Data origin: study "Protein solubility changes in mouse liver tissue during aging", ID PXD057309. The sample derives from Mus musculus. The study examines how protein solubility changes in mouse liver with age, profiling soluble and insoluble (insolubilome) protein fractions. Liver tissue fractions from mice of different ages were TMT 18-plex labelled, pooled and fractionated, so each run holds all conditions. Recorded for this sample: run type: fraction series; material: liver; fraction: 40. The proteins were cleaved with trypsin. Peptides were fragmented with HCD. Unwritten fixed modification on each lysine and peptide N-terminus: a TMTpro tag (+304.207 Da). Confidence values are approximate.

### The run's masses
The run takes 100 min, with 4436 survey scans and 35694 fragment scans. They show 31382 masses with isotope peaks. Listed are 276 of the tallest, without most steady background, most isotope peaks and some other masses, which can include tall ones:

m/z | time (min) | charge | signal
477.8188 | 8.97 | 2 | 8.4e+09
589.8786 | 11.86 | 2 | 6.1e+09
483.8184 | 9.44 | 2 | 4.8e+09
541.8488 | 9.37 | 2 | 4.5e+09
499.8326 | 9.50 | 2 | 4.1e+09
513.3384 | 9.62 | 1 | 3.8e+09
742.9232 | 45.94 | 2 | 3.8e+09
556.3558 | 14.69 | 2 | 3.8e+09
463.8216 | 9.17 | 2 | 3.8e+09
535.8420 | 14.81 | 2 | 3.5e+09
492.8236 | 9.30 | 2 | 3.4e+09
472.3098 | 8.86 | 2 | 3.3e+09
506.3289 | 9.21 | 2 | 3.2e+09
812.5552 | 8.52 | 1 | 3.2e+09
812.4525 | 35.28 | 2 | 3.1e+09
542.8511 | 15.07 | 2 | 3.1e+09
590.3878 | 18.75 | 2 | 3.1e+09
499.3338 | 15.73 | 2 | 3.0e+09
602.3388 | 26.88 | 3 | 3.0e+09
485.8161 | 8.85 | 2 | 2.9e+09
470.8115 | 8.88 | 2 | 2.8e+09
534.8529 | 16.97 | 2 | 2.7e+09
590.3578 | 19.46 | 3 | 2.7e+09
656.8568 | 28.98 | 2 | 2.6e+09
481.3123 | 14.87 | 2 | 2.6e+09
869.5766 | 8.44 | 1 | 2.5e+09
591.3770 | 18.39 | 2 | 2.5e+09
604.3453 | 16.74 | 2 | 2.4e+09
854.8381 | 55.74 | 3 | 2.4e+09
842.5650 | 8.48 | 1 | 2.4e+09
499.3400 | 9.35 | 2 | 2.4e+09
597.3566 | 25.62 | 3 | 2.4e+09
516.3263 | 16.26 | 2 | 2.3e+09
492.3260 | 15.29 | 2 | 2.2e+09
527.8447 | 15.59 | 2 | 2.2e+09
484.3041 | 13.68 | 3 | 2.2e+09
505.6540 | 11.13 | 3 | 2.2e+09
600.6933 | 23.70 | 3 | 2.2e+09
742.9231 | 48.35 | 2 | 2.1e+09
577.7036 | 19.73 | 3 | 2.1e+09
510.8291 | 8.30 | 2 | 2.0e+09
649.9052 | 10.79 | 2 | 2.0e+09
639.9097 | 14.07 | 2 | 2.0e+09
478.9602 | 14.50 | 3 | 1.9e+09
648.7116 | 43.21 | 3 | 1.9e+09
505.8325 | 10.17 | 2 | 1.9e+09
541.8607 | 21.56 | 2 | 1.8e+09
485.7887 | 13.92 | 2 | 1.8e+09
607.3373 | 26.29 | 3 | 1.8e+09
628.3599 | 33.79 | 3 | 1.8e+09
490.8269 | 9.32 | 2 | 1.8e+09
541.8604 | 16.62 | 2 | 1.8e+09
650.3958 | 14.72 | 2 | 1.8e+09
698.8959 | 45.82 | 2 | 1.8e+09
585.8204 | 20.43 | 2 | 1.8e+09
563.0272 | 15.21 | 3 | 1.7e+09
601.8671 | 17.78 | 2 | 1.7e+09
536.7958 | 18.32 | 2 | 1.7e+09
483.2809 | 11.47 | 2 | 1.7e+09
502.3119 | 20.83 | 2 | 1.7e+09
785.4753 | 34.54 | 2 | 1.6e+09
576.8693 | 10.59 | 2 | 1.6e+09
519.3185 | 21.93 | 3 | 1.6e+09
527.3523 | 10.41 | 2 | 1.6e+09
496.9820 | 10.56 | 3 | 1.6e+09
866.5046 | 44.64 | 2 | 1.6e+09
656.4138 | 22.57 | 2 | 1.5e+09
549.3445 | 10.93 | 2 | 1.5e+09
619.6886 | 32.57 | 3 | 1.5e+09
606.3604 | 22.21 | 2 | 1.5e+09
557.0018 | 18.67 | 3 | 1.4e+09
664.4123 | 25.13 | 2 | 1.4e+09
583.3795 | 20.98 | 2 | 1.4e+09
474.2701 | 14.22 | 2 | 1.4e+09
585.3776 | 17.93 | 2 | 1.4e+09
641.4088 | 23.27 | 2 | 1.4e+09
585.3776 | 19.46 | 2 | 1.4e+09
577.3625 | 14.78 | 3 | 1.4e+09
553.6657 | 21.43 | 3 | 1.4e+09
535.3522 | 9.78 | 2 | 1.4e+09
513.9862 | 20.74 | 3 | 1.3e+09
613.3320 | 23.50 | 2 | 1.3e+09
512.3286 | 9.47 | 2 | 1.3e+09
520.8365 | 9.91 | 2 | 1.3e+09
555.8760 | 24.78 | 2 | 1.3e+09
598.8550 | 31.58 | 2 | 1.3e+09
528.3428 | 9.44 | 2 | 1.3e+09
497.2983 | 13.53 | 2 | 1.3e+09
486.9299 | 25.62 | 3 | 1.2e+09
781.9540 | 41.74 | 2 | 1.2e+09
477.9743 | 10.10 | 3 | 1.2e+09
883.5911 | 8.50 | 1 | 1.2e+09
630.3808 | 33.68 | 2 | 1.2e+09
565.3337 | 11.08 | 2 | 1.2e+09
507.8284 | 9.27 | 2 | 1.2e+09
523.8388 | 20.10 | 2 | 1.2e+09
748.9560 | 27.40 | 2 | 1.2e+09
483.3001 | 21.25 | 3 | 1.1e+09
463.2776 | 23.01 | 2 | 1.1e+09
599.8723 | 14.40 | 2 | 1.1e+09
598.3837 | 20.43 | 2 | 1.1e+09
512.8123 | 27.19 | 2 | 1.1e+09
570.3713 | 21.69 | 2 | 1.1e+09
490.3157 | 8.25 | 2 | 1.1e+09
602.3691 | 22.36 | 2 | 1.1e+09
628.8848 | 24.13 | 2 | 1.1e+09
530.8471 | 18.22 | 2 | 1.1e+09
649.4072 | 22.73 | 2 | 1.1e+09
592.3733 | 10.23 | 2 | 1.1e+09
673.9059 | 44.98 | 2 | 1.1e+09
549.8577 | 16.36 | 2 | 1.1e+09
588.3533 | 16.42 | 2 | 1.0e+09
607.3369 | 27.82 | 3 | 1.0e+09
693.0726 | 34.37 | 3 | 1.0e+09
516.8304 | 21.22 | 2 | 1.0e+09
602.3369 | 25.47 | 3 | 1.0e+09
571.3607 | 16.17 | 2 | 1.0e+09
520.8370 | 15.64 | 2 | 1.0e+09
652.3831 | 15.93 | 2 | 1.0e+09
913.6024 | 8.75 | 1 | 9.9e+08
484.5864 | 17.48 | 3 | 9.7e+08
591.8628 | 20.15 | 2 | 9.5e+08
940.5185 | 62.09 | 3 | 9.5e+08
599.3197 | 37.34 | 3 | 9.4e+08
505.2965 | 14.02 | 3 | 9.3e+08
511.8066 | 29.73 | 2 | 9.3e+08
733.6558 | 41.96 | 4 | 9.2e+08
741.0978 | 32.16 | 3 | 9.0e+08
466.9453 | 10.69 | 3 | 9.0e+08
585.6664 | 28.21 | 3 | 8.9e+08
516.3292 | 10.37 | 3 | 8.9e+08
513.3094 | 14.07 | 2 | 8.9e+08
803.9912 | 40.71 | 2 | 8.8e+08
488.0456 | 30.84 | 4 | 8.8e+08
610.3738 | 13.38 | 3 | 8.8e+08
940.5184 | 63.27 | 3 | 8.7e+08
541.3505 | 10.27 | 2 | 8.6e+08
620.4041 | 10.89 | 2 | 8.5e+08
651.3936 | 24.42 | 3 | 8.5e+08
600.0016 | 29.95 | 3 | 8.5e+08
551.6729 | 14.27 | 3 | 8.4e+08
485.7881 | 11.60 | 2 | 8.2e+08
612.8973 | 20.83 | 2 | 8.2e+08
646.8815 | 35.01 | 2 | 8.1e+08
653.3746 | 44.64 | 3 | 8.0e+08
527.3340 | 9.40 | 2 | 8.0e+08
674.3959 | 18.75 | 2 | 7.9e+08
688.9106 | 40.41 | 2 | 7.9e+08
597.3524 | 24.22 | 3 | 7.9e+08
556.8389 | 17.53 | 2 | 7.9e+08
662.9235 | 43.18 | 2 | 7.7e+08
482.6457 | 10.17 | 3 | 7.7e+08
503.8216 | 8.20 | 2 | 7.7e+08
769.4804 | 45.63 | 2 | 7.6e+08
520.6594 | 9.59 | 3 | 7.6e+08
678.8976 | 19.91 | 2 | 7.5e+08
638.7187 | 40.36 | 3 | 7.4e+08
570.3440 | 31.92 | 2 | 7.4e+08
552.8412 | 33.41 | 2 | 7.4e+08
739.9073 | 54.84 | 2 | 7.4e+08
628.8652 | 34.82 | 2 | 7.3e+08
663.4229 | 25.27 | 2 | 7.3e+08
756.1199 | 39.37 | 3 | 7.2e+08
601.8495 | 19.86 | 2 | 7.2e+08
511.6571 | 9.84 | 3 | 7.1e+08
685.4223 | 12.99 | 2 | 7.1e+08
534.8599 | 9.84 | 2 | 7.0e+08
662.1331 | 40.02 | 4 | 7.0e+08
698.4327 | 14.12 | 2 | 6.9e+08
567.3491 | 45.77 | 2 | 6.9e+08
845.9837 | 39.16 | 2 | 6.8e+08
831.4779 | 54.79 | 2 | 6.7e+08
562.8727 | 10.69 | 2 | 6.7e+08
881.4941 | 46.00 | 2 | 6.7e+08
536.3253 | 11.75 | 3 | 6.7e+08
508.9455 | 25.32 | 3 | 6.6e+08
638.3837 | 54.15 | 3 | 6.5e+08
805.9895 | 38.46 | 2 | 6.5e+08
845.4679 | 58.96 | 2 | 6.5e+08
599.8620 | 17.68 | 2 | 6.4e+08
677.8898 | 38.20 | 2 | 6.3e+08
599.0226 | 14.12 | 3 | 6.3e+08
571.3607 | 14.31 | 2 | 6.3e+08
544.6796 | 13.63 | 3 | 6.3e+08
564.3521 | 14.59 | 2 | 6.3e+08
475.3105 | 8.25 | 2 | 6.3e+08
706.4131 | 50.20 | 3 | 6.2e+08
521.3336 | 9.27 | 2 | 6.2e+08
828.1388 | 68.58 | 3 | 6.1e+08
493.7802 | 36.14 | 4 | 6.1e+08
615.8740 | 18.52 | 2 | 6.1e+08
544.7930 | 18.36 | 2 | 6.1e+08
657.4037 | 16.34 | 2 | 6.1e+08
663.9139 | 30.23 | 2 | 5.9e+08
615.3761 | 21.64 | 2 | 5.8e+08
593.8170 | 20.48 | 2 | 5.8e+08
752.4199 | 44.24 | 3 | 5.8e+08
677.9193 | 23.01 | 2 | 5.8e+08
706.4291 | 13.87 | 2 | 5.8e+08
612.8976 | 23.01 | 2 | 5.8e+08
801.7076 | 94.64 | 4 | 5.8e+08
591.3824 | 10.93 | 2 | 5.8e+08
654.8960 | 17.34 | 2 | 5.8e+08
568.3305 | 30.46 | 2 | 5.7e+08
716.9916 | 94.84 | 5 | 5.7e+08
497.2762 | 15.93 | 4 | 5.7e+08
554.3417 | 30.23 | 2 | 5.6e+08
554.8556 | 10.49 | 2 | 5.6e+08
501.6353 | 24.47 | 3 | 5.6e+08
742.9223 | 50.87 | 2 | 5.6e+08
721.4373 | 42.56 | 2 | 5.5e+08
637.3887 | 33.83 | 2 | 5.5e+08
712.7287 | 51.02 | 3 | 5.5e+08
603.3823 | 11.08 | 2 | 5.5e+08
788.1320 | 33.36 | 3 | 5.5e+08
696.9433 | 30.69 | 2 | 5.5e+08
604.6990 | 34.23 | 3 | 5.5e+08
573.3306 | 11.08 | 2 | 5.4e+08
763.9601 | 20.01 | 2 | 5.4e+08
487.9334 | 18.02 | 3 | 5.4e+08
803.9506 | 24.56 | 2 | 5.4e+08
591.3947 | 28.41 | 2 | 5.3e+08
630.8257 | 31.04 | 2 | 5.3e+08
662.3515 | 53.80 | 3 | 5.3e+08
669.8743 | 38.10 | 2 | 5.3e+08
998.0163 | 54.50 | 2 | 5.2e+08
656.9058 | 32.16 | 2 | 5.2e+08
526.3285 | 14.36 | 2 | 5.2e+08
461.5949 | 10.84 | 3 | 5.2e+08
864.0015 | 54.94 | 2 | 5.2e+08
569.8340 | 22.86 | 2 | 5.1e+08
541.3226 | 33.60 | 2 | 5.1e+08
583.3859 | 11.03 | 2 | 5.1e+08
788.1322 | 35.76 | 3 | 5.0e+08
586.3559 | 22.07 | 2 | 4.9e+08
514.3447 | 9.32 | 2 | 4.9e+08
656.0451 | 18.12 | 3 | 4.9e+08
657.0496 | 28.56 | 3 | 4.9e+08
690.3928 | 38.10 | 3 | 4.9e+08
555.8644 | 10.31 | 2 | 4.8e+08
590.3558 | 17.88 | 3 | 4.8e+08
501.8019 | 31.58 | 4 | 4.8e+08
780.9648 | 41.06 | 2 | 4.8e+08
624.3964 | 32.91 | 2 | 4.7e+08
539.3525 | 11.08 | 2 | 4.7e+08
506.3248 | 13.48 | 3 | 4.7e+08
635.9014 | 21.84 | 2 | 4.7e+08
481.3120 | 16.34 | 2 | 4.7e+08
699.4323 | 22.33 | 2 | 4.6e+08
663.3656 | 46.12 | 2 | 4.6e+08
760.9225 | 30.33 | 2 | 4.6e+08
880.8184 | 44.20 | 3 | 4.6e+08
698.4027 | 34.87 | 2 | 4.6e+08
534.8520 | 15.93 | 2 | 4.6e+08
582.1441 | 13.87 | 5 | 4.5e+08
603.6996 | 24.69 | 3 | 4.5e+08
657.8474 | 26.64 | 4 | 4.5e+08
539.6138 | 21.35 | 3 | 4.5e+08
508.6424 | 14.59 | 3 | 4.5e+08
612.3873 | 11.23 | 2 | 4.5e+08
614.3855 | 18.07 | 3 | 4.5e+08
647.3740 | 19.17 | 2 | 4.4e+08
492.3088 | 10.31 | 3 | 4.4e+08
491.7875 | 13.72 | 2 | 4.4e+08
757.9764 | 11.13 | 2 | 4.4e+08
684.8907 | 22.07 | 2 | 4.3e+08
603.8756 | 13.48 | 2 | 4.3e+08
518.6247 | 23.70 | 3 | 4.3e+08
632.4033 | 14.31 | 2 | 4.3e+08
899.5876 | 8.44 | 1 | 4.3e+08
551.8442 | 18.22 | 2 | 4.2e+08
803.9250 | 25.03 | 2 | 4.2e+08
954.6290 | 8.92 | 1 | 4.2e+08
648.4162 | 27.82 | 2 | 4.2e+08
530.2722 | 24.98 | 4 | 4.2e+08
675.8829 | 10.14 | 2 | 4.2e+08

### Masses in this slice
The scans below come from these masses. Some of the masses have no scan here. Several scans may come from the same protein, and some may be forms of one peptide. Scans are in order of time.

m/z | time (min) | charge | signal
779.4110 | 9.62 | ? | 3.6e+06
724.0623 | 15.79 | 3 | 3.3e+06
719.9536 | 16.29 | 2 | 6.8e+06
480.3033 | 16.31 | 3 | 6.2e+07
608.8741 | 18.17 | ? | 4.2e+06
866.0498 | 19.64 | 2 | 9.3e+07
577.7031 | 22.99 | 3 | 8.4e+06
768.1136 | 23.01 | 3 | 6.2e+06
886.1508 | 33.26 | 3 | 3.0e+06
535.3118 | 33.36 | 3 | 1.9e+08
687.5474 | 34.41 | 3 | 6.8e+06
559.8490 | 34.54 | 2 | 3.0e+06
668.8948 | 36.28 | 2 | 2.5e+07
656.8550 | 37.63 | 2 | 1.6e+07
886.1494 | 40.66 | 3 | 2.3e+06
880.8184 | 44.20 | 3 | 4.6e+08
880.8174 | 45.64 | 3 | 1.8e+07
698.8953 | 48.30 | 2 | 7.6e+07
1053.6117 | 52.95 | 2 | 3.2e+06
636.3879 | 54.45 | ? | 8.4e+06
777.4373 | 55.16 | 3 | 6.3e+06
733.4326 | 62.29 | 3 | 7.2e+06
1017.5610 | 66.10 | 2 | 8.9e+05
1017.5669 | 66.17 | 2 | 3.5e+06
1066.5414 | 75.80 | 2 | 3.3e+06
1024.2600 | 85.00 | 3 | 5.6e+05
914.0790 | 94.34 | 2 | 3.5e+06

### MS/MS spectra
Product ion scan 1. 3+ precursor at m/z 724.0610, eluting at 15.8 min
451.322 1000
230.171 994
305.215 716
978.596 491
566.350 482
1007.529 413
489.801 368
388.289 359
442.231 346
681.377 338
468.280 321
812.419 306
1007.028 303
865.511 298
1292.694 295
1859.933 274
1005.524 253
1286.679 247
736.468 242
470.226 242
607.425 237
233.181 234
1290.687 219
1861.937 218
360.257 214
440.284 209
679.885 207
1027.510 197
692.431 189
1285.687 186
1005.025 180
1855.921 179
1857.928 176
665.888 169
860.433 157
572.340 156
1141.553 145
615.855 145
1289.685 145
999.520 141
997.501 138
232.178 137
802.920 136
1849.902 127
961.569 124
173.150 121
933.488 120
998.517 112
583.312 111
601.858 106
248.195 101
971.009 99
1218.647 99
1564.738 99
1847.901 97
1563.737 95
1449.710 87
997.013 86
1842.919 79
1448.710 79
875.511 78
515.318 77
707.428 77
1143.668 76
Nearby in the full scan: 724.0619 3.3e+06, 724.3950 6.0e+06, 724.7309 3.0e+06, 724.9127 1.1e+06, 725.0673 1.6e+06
Fragment annotation:
451.32  y1
566.35  y2
681.38  y3
812.42  y4
1027.51  y6
1141.55  y7
468.28  b1
515.32  b3++
1143.67  b4
572.34  b4++
615.86  b5++
679.89  b6++
802.92  b8++
860.43  b9++
440.28  a1
305.22  tag ion
Call: YKENSQMDDK [secure]

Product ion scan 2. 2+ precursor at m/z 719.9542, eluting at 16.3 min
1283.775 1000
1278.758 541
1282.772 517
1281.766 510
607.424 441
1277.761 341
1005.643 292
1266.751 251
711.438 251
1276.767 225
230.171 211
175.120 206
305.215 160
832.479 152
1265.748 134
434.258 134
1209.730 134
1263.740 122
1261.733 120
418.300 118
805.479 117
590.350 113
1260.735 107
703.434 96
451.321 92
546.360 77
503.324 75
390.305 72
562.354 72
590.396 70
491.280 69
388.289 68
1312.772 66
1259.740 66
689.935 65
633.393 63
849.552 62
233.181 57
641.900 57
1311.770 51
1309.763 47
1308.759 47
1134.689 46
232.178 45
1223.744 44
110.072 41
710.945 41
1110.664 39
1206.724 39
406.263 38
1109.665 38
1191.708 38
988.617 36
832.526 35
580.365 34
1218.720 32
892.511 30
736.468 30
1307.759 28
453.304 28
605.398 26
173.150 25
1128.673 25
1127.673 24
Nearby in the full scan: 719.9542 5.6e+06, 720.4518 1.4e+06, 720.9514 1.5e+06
Fragment annotation:
175.12  y1
607.42  y2
736.47  y3
849.55  y4
1005.64  y6
503.32  y6++
434.26  b1
491.28  b2
590.35  b3
703.43  b4
832.48  b5
590.40  y2-NH3
832.53  y4-NH3
988.62  y6-NH3
406.26  a1
562.35  a3
710.95  p-H2O++
711.44  p-NH3++
305.22  tag ion
Call: EGVLEKR [secure]

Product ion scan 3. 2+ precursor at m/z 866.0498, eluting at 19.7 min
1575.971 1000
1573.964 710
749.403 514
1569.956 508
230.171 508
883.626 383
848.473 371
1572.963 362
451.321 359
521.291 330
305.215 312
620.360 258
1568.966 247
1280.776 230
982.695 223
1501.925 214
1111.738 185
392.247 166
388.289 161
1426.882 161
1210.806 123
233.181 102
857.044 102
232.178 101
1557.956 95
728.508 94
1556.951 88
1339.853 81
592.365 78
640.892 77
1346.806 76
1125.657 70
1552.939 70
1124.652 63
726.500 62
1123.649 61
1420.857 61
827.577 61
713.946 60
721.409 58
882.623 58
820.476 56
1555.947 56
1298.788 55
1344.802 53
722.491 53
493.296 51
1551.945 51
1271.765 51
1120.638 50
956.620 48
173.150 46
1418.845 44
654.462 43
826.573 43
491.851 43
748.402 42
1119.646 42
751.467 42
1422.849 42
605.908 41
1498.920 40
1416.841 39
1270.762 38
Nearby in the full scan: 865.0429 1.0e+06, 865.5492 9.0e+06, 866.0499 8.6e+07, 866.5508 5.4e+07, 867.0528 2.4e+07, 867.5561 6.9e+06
Fragment annotation:
451.32  y1
883.63  y2
982.70  y3
1111.74  y4
1210.81  y5
605.91  y5++
1339.85  y6
392.25  b1
521.29  b2
620.36  b3
749.40  b4
848.47  b5
1280.78  b6
640.89  b6++
493.30  a2
592.37  a3
721.41  a4
820.48  a5
857.04  p-H2O++
305.22  tag ion
Call: SEVEVKK [secure]

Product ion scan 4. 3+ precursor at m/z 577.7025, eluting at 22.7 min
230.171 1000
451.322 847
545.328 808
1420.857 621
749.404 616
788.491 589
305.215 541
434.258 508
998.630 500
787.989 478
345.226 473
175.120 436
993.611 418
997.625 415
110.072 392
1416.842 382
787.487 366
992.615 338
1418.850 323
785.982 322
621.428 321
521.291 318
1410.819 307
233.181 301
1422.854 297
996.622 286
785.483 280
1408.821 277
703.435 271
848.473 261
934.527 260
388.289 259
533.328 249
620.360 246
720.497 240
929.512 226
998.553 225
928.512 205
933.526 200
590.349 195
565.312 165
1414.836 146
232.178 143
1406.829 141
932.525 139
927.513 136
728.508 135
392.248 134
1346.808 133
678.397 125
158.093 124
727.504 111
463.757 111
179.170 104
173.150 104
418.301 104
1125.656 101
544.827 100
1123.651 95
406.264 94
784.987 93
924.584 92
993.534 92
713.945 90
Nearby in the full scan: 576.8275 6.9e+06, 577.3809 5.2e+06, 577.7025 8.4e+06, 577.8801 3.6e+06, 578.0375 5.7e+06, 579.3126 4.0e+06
The same neutral mass as scan 3, in a different charge state, but 3 min later. The peaks in common include that scan's b1, b2, b3, b4, b5 and y1.
Fragment annotation:
451.32  y1
392.25  b1
521.29  b2
620.36  b3
749.40  b4
848.47  b5
305.22  tag ion
Call: SEVEVKK [probable]

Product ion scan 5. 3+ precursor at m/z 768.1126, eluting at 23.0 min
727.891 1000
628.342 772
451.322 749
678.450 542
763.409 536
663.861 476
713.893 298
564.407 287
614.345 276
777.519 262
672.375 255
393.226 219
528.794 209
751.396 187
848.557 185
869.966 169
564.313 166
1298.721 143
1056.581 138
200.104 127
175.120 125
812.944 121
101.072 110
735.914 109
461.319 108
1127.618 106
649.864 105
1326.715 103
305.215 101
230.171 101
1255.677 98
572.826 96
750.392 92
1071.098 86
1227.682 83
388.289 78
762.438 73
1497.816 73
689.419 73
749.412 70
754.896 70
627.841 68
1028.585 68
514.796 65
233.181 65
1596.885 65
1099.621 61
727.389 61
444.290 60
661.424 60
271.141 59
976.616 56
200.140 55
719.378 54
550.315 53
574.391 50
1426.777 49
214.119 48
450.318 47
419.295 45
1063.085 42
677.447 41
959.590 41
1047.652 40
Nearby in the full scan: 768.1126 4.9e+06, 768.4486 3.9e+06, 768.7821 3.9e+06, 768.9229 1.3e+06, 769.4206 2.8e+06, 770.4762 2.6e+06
Fragment annotation:
451.32  y1
564.41  y2
678.45  y3
777.52  y4
848.56  y5
976.62  y6
1047.65  y7
461.32  b1
1056.58  b8
528.79  b8++
1127.62  b9
564.31  b9++
1255.68  b10
628.34  b10++
1326.72  b11
663.86  b11++
727.89  b12++
763.41  b13++
812.94  b14++
869.97  b15++
661.42  y3-NH3
959.59  y6-NH3
719.38  b12-NH3++
754.90  b13-NH3++
1028.59  a8
1099.62  a9
1227.68  a10
1298.72  a11
762.44  p-NH3+++
200.10  internal-AQ
214.12  internal-VN
271.14  internal-AQA
101.07  immonium Q
305.22  tag ion
Call: RPGGPTGEAQAQAVNIK [secure]

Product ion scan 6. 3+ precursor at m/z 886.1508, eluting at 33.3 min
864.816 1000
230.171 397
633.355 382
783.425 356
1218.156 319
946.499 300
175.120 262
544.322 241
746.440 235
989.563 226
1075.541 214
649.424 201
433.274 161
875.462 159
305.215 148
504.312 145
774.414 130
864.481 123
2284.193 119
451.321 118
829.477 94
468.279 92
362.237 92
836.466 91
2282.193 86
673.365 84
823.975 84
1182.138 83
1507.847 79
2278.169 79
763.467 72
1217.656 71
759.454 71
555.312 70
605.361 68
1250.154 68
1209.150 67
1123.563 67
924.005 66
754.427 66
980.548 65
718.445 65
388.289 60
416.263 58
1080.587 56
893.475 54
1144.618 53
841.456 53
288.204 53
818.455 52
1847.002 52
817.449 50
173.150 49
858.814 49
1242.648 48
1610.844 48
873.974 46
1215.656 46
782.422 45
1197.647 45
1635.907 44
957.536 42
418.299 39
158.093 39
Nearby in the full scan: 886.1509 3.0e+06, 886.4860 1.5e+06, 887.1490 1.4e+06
Fragment annotation:
175.12  y1
288.20  y2
416.26  y3
544.32  y4
673.37  y5
774.41  y6
875.46  y7
946.50  y8
1075.54  y9
1507.85  y10
754.43  y10++
1635.91  y11
818.46  y11++
362.24  b1
433.27  b2
504.31  b3
633.36  b4
746.44  b5
893.48  b6
158.09  y1-NH3
873.97  y12-NH3++
1847.00  y13-CH4SO
2278.17  y17-NH3
829.48  b6-CH4SO
957.54  b7-CH4SO
605.36  a4
718.45  a5
864.82  p-CH4SO+++
836.47  internal-M(+15.99)QQK
305.22  tag ion
Call: GAAELM(+15.99)QQKEATTEQQLR [secure]

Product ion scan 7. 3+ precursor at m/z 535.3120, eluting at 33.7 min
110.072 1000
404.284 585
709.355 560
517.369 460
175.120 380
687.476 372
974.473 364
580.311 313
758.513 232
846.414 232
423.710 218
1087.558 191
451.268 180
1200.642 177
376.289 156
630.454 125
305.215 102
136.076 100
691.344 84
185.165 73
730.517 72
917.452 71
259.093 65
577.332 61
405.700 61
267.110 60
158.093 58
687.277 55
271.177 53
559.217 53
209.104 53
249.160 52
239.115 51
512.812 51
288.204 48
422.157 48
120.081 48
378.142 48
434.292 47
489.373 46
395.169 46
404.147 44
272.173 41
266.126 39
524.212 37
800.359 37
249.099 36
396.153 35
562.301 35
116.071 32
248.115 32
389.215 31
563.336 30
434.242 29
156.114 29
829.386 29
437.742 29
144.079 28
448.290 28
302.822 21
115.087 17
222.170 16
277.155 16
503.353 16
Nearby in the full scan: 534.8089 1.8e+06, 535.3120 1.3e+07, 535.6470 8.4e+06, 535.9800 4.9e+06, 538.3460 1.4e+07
Fragment annotation:
175.12  y1
288.20  y2
451.27  y3
580.31  y4
709.36  y5
846.41  y6
423.71  y6++
917.45  y7
974.47  y8
1087.56  y9
1200.64  y10
404.28  b1
517.37  b2
630.45  b3
687.48  b4
758.51  b5
448.29  b6++
512.81  b7++
577.33  b8++
158.09  y1-NH3
271.18  y2-NH3
434.24  y3-NH3
562.30  y4-H2O
691.34  y5-H2O
829.39  y6-NH3
376.29  a1
489.37  a2
730.52  a5
209.10  internal-AH
239.12  internal-HE-CO
249.10  internal-HE-H2O
249.16  internal-YI-CO
259.09  internal-EE
266.13  internal-GAH
267.11  internal-HE
277.16  internal-YI
378.14  internal-HEE-H2O
395.17  internal-GAHE
396.15  internal-HEE
404.15  internal-EEY-H2O
422.16  internal-EEY
559.22  internal-HEEY
110.07  immonium H
136.08  immonium Y
305.22  tag ion
Call: VILGAHEEYIR [secure]

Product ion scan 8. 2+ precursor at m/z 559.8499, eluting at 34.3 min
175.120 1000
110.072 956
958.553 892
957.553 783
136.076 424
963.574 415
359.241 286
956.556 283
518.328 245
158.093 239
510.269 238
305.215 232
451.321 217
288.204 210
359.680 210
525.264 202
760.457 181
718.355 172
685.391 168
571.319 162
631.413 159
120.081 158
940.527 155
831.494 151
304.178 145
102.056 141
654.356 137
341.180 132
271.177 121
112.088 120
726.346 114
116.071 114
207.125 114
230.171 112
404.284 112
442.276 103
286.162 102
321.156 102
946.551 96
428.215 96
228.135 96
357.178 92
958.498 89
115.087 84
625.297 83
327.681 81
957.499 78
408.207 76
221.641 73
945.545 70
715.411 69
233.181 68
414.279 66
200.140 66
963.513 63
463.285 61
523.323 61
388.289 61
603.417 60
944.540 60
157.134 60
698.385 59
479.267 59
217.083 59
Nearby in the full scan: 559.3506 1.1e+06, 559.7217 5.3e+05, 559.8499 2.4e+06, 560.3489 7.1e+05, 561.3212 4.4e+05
Fragment annotation:
175.12  y1
288.20  y2
359.24  y3
715.41  y6
404.28  b1
518.33  b2
631.41  b3
760.46  b4
831.49  b5
158.09  y1-NH3
271.18  y2-NH3
698.39  y6-NH3
603.42  a3
357.18  internal-NLE
428.22  internal-NLEA
102.06  immonium E
112.09  immonium R-NH3
305.22  tag ion
Call: VNLEAIR [probable]; or VNIEALR [outside chance]

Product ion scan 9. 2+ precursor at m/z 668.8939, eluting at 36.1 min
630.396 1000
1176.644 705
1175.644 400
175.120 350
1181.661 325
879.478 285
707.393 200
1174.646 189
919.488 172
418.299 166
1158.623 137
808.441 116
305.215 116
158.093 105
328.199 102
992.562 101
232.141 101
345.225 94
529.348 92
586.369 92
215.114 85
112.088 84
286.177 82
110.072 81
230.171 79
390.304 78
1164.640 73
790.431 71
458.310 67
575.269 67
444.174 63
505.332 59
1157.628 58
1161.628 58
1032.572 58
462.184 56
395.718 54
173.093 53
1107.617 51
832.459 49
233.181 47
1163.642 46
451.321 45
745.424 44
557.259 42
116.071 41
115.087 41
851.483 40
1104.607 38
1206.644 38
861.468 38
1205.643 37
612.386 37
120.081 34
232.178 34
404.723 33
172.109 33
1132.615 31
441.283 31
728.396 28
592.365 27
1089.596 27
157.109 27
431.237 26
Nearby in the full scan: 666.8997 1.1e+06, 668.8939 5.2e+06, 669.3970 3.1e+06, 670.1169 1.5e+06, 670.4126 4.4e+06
Fragment annotation:
175.12  y1
232.14  y2
345.23  y3
458.31  y4
529.35  y5
630.40  y6
745.42  y7
832.46  y8
919.49  y9
418.30  b1
505.33  b2
592.37  b3
707.39  b4
808.44  b5
879.48  b6
992.56  b7
157.11  y1-H2O
158.09  y1-NH3
215.11  y2-NH3
328.20  y3-NH3
441.28  y4-NH3
612.39  y6-H2O
728.40  y7-NH3
790.43  b5-H2O
861.47  b6-H2O
390.30  a1
851.48  a6
173.09  internal-TA
286.18  internal-TAL
112.09  immonium R-NH3
305.22  tag ion
Call: LSSDTALLGR [secure]

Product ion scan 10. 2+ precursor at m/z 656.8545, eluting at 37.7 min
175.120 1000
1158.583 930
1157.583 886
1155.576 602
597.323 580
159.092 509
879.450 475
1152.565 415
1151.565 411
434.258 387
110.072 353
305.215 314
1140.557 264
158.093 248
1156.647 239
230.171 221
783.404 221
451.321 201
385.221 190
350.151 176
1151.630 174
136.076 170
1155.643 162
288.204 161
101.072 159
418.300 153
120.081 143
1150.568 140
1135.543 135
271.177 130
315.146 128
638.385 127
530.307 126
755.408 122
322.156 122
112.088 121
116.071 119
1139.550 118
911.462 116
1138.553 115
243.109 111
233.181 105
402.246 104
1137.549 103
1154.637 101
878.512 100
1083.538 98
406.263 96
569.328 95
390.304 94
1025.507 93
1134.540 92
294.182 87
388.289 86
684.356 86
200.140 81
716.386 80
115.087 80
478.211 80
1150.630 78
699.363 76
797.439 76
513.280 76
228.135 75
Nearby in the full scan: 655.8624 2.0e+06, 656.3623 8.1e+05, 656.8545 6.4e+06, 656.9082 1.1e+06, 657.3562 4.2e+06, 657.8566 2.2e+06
Fragment annotation:
175.12  y1
288.20  y2
402.25  y3
530.31  y4
716.39  y5
879.45  y6
434.26  b1
597.32  b2
783.40  b3
911.46  b4
1025.51  b5
158.09  y1-NH3
271.18  y2-NH3
385.22  y3-NH3
513.28  y4-NH3
699.36  y5-NH3
406.26  a1
569.33  a2
755.41  a3
478.21  internal-YWQ
101.07  immonium Q
112.09  immonium R-NH3
136.08  immonium Y
159.09  immonium W
305.22  tag ion
Call: EYWQNLR [secure]

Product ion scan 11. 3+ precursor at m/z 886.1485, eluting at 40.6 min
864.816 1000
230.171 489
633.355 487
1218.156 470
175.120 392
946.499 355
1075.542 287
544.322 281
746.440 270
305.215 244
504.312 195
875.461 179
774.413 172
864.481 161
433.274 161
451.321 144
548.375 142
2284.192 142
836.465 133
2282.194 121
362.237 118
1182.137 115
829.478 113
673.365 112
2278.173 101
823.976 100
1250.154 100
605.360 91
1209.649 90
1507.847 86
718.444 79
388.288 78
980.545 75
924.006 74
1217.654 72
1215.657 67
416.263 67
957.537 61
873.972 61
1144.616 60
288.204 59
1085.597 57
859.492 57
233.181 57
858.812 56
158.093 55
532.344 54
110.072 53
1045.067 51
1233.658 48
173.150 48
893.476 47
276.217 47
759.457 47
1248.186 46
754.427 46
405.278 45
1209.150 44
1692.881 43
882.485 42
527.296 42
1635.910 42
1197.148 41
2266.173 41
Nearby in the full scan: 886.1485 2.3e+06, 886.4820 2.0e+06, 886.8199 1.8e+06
The same precursor as scan 6, but 7 min later. Recurring here: that scan's y5, y6, y7, y8, y9, y10, y10++ and y11.
Fragment annotation:
175.12  y1
288.20  y2
416.26  y3
544.32  y4
673.37  y5
774.41  y6
875.46  y7
946.50  y8
1075.54  y9
1507.85  y10
754.43  y10++
1635.91  y11
882.49  y12++
362.24  b1
433.27  b2
504.31  b3
633.36  b4
746.44  b5
893.48  b6
158.09  y1-NH3
527.30  y4-NH3
873.97  y12-NH3++
2278.17  y17-NH3
829.48  b6-CH4SO
957.54  b7-CH4SO
1085.60  b8-CH4SO
405.28  a2
605.36  a4
718.44  a5
864.82  p-CH4SO+++
836.47  internal-M(+15.99)QQK
305.22  tag ion
Call: GAAELM(+15.99)QQKEATTEQQLR [secure]

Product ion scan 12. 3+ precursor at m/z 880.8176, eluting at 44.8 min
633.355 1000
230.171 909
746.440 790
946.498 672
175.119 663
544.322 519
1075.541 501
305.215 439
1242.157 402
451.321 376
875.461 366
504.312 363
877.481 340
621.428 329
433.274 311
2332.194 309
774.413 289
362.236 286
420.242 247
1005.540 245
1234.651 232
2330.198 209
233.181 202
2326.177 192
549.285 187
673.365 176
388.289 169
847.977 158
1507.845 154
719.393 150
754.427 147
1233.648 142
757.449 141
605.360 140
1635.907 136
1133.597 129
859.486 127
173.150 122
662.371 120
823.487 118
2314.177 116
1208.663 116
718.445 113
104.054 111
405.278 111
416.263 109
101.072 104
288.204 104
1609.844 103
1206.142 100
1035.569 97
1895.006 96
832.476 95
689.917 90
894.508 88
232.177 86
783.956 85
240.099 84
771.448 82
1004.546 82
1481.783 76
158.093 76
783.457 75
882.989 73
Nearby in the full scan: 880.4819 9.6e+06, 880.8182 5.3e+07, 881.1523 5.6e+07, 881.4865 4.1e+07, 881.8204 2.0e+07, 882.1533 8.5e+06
Against scan 11, this peptide measures about 15.99 Da lighter. Recurring here: scan 11's y5, y6, y7, y8, y9, y10, y10++ and y11. Moved by the same mass: scan 11's b6 to 877.48.
Fragment annotation:
175.12  y1
288.20  y2
416.26  y3
544.32  y4
673.37  y5
774.41  y6
875.46  y7
946.50  y8
1075.54  y9
1507.85  y10
754.43  y10++
1635.91  y11
1895.01  y13
1004.55  y14++
362.24  b1
433.27  b2
504.31  b3
633.36  b4
746.44  b5
877.48  b6
1005.54  b7
1133.60  b8
783.46  b9++
847.98  b10++
158.09  y1-NH3
405.28  a2
605.36  a4
718.45  a5
101.07  immonium Q
104.05  immonium M
305.22  tag ion
783.96  b9++ M+1
Call: GAAELMQQKEATTEQQLR [secure]

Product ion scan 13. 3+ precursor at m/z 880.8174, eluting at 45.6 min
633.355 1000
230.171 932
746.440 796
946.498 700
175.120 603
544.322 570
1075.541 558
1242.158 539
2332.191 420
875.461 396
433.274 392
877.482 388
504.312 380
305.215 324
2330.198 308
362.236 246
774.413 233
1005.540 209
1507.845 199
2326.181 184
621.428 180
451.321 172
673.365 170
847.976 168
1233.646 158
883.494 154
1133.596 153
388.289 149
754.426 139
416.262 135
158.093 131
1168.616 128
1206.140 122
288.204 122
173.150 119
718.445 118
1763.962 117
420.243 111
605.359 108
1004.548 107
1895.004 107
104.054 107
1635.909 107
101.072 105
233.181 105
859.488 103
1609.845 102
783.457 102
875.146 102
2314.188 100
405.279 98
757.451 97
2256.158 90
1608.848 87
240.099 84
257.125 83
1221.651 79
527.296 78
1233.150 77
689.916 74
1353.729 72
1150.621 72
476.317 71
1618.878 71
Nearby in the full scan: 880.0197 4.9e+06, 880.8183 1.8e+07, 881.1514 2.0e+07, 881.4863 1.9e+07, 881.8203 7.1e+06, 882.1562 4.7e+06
The same precursor as scan 12. Recurring here: that scan's y7, y8, y9, y10, y10++, y11, y13 and y14++.
Fragment annotation:
175.12  y1
288.20  y2
416.26  y3
544.32  y4
673.37  y5
774.41  y6
875.46  y7
946.50  y8
1075.54  y9
1507.85  y10
754.43  y10++
1635.91  y11
1763.96  y12
1895.00  y13
1004.55  y14++
362.24  b1
433.27  b2
504.31  b3
633.36  b4
746.44  b5
877.48  b6
1005.54  b7
1133.60  b8
783.46  b9++
847.98  b10++
883.49  b11++
158.09  y1-NH3
527.30  y4-NH3
1618.88  y11-NH3
1168.62  b16-NH3++
405.28  a2
476.32  a3
605.36  a4
718.45  a5
875.15  p-NH3+++
257.13  internal-QQ
101.07  immonium Q
104.05  immonium M
305.22  tag ion
Call: GAAELMQQKEATTEQQLR [secure]

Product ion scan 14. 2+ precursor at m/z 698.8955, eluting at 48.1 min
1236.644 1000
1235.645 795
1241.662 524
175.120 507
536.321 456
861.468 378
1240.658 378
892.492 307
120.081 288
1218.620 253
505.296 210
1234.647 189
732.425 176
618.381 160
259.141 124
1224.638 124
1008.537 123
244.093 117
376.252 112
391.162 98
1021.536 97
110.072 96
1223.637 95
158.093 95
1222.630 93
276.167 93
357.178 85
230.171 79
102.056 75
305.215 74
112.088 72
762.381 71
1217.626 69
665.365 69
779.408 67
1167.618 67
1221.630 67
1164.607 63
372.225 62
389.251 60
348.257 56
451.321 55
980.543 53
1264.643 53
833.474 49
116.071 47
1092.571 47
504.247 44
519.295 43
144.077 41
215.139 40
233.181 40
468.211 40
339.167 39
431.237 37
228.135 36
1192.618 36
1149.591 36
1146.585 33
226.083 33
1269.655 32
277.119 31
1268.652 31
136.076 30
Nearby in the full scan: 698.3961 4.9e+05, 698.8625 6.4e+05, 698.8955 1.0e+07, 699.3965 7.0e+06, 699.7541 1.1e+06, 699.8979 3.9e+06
Fragment annotation:
175.12  y1
276.17  y2
389.25  y3
536.32  y4
665.37  y5
779.41  y6
892.49  y7
1021.54  y8
376.25  b1
505.30  b2
618.38  b3
732.43  b4
861.47  b5
1008.54  b6
158.09  y1-NH3
259.14  y2-NH3
372.23  y3-NH3
519.30  y4-NH3
762.38  y6-NH3
348.26  a1
833.47  a5
980.54  a6
215.14  internal-LT
226.08  internal-NE-H2O
228.14  internal-LN
244.09  internal-NE
277.12  internal-EF
339.17  internal-ELN-H2O
357.18  internal-ELN
391.16  internal-NEF
504.25  internal-LNEF
102.06  immonium E
112.09  immonium R-NH3
120.08  immonium F
305.22  tag ion
Call: AELNEFLTR [secure]

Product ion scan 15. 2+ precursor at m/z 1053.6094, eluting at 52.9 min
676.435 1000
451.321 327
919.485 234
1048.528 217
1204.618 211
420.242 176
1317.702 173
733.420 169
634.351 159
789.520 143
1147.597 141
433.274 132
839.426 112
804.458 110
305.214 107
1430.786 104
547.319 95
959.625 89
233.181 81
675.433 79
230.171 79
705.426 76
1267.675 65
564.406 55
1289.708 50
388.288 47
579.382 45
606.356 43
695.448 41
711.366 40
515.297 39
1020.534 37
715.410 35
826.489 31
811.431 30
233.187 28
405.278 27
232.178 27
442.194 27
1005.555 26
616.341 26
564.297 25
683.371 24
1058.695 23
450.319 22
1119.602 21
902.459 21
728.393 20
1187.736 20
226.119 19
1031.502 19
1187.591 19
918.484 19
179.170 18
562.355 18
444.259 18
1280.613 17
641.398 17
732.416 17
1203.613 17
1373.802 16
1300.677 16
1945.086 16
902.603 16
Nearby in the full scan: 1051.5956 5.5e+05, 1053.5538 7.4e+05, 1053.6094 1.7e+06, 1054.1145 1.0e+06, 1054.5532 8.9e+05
Fragment annotation:
451.32  y1
579.38  y2
676.44  y3
789.52  y4
902.60  y5
959.63  y6
1058.70  y7
1187.74  y8
1373.80  y10
433.27  b1
547.32  b2
634.35  b3
733.42  b4
804.46  b5
919.49  b6
1048.53  b7
1147.60  b8
1204.62  b9
1317.70  b10
1430.79  b11
562.36  y2-NH3
616.34  b3-H2O
715.41  b4-H2O
902.46  b6-NH3
1031.50  b7-NH3
1187.59  b9-NH3
1300.68  b10-NH3
405.28  a1
606.36  a3
705.43  a4
1020.53  a7
1119.60  a8
1289.71  a10
226.12  internal-PQ
305.21  tag ion
Call: QNSVADEVGLLPQK [secure]

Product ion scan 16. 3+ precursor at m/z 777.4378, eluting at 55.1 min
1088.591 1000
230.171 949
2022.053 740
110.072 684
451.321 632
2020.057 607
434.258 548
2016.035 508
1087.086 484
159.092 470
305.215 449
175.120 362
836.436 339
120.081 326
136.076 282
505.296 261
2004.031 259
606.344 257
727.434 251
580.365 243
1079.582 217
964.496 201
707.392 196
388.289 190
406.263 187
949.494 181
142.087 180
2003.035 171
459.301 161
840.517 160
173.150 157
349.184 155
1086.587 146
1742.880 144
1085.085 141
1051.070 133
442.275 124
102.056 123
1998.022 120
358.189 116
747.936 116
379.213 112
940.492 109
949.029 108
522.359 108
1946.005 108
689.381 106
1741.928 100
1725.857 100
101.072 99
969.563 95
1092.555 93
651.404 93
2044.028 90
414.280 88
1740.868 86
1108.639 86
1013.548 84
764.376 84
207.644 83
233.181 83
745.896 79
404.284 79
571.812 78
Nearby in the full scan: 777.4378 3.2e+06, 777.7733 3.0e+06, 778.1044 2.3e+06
Fragment annotation:
451.32  y1
580.37  y2
727.43  y3
840.52  y4
969.56  y5
747.94  y9++
949.03  y13++
434.26  b1
505.30  b2
606.34  b3
707.39  b4
836.44  b5
964.50  b6
1092.56  b7
745.90  b10++
940.49  b13++
1108.64  y6-NH3
689.38  b4-H2O
406.26  a1
101.07  immonium Q
102.06  immonium E
120.08  immonium F
305.22  tag ion
Call: EATTEQQLRELFEK [secure]

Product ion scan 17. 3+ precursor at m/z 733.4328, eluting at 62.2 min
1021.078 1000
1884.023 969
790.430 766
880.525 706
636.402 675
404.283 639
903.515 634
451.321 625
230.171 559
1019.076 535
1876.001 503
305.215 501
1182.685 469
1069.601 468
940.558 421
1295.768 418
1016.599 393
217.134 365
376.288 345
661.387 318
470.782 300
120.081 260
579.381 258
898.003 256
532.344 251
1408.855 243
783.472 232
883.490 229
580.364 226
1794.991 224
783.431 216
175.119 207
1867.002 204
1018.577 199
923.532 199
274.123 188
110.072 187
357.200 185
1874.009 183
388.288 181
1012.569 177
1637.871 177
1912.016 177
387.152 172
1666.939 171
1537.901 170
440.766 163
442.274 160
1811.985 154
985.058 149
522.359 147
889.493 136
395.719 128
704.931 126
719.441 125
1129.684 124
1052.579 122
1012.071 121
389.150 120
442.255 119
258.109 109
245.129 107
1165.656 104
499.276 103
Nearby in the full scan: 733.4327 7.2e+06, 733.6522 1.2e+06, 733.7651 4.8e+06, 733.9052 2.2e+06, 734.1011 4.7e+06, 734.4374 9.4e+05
Fragment annotation:
451.32  y1
580.36  y2
442.27  y4++
940.56  y5
470.78  y5++
1069.60  y6
1182.69  y7
1295.77  y8
1408.86  y9
704.93  y9++
1537.90  y10
1666.94  y11
1794.99  y12
898.00  y12++
404.28  b1
532.34  b2
661.39  b3
790.43  b4
903.52  b5
1016.60  b6
1129.68  b7
719.44  y3-NH3
923.53  y5-NH3
1052.58  y6-NH3
1165.66  y7-NH3
889.49  y12-NH3++
376.29  a1
258.11  internal-QE
387.15  internal-QEE
120.08  immonium F
305.22  tag ion
Call: VQEELLIEGFREK [secure]

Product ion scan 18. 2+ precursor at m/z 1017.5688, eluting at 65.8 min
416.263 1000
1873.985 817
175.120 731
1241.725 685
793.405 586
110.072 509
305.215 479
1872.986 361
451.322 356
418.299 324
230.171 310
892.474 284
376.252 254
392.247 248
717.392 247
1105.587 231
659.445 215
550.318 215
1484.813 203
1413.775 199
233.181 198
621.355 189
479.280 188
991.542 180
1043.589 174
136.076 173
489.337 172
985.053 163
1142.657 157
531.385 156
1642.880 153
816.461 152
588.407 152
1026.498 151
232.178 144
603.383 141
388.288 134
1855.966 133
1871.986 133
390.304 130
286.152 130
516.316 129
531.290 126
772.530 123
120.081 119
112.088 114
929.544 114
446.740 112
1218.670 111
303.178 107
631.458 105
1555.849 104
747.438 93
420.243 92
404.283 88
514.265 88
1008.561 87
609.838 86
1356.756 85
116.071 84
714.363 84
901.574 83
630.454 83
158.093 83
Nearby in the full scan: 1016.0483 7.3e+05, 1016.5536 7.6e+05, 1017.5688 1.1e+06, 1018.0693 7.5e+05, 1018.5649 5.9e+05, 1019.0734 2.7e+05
Fragment annotation:
175.12  y1
303.18  y2
416.26  y3
531.29  y4
717.39  y6
816.46  y7
929.54  y8
1043.59  y9
1142.66  y10
1241.73  y11
1356.76  y12
1413.78  y13
1484.81  y14
1555.85  y15
1642.88  y16
392.25  b1
479.28  b2
550.32  b3
621.36  b4
793.41  b6
892.47  b7
991.54  b8
1105.59  b9
1218.67  b10
158.09  y1-NH3
286.15  y2-NH3
514.27  y4-NH3
1008.56  p-H2O++
112.09  immonium R-NH3
305.22  tag ion
Call: SSAAGDVVNLVSVDIQR [secure]

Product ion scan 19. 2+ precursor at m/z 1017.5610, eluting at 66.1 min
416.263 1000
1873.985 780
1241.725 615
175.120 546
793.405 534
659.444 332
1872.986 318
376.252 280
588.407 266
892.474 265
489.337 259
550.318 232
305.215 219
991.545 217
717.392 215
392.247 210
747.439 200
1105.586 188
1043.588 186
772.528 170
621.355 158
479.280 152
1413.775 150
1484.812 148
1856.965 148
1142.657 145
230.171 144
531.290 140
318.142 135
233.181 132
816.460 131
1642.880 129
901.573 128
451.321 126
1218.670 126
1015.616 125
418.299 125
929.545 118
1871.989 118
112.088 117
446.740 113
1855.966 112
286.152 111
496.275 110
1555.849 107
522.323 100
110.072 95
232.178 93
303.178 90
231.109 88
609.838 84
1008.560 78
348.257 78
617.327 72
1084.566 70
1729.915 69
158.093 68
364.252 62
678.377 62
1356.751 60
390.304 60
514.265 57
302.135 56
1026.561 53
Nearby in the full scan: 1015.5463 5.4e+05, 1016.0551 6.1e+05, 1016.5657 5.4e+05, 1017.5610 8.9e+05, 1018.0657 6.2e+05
Same precursor as scan 18 and at about the same time. Recurring here: scan 18's y9, y10, y11, y12, y13, y14, y15 and y16.
Fragment annotation:
175.12  y1
303.18  y2
416.26  y3
531.29  y4
717.39  y6
816.46  y7
929.55  y8
1043.59  y9
1142.66  y10
1241.73  y11
1356.75  y12
1413.78  y13
1484.81  y14
1555.85  y15
1642.88  y16
392.25  b1
479.28  b2
550.32  b3
621.36  b4
678.38  b5
793.41  b6
892.47  b7
991.55  b8
1105.59  b9
1218.67  b10
158.09  y1-NH3
286.15  y2-NH3
514.27  y4-NH3
1026.56  y9-NH3
364.25  a1
522.32  a3
1008.56  p-H2O++
302.14  internal-SVD
112.09  immonium R-NH3
305.22  tag ion
Call: SSAAGDVVNLVSVDIQR [probable]

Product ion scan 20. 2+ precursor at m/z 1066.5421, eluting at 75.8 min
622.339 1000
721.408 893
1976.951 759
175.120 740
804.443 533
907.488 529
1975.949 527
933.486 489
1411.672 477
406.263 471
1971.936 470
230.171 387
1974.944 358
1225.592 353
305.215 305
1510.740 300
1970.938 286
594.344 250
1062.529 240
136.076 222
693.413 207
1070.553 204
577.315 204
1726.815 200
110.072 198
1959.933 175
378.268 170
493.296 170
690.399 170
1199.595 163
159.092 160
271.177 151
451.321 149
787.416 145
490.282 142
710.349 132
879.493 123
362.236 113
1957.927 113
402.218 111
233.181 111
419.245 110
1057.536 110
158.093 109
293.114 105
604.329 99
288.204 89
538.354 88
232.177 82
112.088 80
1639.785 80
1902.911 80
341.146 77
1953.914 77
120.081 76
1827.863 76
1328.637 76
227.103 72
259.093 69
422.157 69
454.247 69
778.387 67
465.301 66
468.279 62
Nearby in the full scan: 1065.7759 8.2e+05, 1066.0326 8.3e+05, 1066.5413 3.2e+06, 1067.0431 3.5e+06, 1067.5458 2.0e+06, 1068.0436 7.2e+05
Fragment annotation:
175.12  y1
288.20  y2
419.25  y3
490.28  y4
577.32  y5
690.40  y6
804.44  y7
933.49  y8
1062.53  y9
1225.59  y10
1411.67  y11
1510.74  y12
1639.79  y13
1726.82  y14
406.26  b1
493.30  b2
622.34  b3
721.41  b4
907.49  b5
1070.55  b6
1199.60  b7
1328.64  b8
158.09  y1-NH3
271.18  y2-NH3
402.22  y3-NH3
787.42  y7-NH3
604.33  b3-H2O
1827.86  b13-NH3
378.27  a1
465.30  a2
594.34  a3
693.41  a4
879.49  a5
1057.54  p-H2O++
259.09  internal-EE
293.11  internal-YE
422.16  internal-YEE
112.09  immonium R-NH3
136.08  immonium Y
159.09  immonium W
305.22  tag ion
Call: TSEVWYEENLSAMLR [secure]

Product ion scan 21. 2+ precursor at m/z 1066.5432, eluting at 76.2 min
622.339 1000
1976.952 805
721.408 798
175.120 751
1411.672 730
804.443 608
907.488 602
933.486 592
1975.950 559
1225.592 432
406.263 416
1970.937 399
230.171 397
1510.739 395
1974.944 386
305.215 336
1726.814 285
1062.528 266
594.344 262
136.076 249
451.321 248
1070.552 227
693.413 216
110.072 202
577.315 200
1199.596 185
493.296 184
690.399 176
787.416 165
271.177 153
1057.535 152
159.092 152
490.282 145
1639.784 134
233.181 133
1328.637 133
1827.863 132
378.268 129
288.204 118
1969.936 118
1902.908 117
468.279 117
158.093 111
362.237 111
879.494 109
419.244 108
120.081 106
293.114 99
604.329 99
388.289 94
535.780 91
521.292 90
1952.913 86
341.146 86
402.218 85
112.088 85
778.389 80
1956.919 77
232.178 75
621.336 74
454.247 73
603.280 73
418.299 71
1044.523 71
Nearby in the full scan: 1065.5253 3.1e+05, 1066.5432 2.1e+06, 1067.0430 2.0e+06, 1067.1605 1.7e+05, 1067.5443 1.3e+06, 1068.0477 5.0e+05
Same precursor as scan 20 and at about the same time. The peaks in common include that scan's y7, y8, y9, y10, y11, y12, y13 and y14.
Fragment annotation:
175.12  y1
288.20  y2
419.24  y3
490.28  y4
577.32  y5
690.40  y6
804.44  y7
933.49  y8
1062.53  y9
1225.59  y10
1411.67  y11
1510.74  y12
1639.78  y13
1726.81  y14
406.26  b1
493.30  b2
622.34  b3
721.41  b4
907.49  b5
1070.55  b6
1199.60  b7
1328.64  b8
158.09  y1-NH3
271.18  y2-NH3
402.22  y3-NH3
787.42  y7-NH3
1044.52  y9-H2O
604.33  b3-H2O
1827.86  b13-NH3
378.27  a1
594.34  a3
693.41  a4
879.49  a5
1057.54  p-H2O++
293.11  internal-YE
112.09  immonium R-NH3
136.08  immonium Y
159.09  immonium W
305.22  tag ion
Call: TSEVWYEENLSAMLR [secure]

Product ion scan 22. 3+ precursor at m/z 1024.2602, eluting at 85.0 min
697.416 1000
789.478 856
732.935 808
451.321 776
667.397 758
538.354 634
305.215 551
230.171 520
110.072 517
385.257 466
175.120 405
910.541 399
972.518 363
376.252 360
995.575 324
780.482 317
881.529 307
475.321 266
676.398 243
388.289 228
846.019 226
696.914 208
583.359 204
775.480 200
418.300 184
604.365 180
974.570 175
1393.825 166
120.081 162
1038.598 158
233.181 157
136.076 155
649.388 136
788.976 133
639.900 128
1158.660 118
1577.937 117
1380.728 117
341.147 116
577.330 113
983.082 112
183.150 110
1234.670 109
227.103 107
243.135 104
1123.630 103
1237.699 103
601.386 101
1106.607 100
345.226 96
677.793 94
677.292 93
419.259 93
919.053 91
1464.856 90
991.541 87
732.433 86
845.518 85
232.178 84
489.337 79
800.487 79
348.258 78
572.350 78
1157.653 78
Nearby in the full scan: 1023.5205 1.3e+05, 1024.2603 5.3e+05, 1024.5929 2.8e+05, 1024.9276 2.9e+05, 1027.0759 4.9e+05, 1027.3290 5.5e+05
Fragment annotation:
451.32  y1
538.35  y2
667.40  y3
780.48  y4
881.53  y5
995.58  y6
1123.63  y7
1380.73  y9
376.25  b1
475.32  b2
604.37  b3
583.36  b5++
639.90  b6++
1393.83  b7
697.42  b7++
1464.86  b8
732.94  b8++
1577.94  b9
789.48  b9++
846.02  b10++
910.54  b11++
974.57  b12++
1038.60  b13++
649.39  y3-H2O
1106.61  y7-NH3
1234.67  y8-NH3
348.26  a1
243.14  internal-EL
305.22  tag ion
Call: AVEKELDALLEQQNTIESK [secure]

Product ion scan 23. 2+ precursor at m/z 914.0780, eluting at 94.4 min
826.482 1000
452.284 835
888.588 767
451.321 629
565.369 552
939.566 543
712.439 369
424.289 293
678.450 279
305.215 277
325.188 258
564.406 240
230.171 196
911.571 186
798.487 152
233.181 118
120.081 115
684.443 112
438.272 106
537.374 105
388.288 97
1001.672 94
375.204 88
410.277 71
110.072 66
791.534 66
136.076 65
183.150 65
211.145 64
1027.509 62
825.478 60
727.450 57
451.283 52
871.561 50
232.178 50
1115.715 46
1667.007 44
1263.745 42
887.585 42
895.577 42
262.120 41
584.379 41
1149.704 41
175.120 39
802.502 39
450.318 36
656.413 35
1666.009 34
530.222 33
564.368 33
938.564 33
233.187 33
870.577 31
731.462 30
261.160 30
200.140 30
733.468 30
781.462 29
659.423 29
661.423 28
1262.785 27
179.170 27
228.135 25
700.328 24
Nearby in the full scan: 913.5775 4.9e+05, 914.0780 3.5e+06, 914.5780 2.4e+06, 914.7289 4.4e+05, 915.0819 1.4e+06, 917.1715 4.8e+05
Fragment annotation:
451.32  y1
564.41  y2
678.45  y3
791.53  y4
888.59  y5
1001.67  y6
1115.72  y7
1262.79  y8
452.28  b1
565.37  b2
712.44  b3
826.48  b4
939.57  b5
1149.70  b7
1263.75  b8
661.42  y3-NH3
871.56  y5-NH3
424.29  a1
537.37  a2
684.44  a3
798.49  a4
911.57  a5
183.15  internal-LP-CO
200.14  internal-NL-CO
211.15  internal-LP
228.14  internal-NL
261.16  internal-LF
262.12  internal-FN
325.19  internal-NLP
375.20  internal-LFN
438.27  internal-NLPL
120.08  immonium F
305.22  tag ion
Call: FLFNLPLNIK [secure]

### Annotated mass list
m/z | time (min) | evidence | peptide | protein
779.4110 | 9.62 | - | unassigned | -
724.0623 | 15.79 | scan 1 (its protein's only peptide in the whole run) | YKENSQMDDK | Vps35 (rests on one peptide)
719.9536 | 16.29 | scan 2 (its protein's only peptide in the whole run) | EGVLEKR | Phlda3 (or a close relative) (rests on one peptide)
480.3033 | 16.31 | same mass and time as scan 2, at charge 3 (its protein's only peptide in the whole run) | EGVLEKR | Phlda3 (or a close relative) (rests on one peptide)
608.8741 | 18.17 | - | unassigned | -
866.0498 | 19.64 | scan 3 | SEVEVKK | Bhmt
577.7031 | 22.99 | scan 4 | SEVEVKK | Bhmt
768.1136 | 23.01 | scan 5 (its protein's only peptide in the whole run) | RPGGPTGEAQAQAVNIK | Llgl2 (rests on one peptide)
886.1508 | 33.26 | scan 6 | GAAELM(+15.99)QQKEATTEQQLR | Bhmt
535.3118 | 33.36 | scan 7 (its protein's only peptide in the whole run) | VILGAHEEYIR | Plg (rests on one peptide)
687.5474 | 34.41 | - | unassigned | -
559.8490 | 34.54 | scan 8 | VNLEAIR | Gbp3 (or a close relative)
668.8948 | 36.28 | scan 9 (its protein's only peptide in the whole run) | LSSDTALLGR | Abcb10 (rests on one peptide)
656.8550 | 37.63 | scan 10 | EYWQNLR | Bhmt
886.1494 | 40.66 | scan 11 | GAAELM(+15.99)QQKEATTEQQLR | Bhmt
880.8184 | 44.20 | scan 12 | GAAELMQQKEATTEQQLR | Bhmt
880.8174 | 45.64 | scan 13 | GAAELMQQKEATTEQQLR | Bhmt
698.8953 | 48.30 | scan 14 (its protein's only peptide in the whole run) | AELNEFLTR | Rps3 (rests on one peptide)
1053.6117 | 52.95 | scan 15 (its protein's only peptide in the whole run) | QNSVADEVGLLPQK | Sun2 (rests on one peptide)
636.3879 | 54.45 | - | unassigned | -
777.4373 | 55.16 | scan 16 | EATTEQQLRELFEK | Bhmt
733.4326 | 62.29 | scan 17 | VQEELLIEGFREK | Gbp3
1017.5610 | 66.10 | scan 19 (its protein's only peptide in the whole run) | SSAAGDVVNLVSVDIQR | Abcc6 (rests on one peptide)
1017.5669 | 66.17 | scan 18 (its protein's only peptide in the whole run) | SSAAGDVVNLVSVDIQR | Abcc6 (rests on one peptide)
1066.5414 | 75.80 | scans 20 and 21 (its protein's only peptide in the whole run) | TSEVWYEENLSAMLR | Prodh2 (rests on one peptide)
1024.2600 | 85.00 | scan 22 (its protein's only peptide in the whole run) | AVEKELDALLEQQNTIESK | Cog4 (rests on one peptide)
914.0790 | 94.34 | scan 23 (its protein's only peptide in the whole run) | FLFNLPLNIK | Exoc2 (rests on one peptide)

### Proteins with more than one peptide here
- Scans 3, 4, 6, 10, 11, 12, 13 and 16: 4 peptides of Betaine--homocysteine S-methyltransferase 1 (Bhmt, O35490). These scans cover residues 133-139, 350-356 and 378-400 of its 407 residues.
- Scans 8 and 17: 2 peptides of Guanylate-binding protein 3 (Gbp3, Q61107). These scans cover residues 17-23 and 549-561 of its 620 residues. 1 of the peptides could also come from a close relative.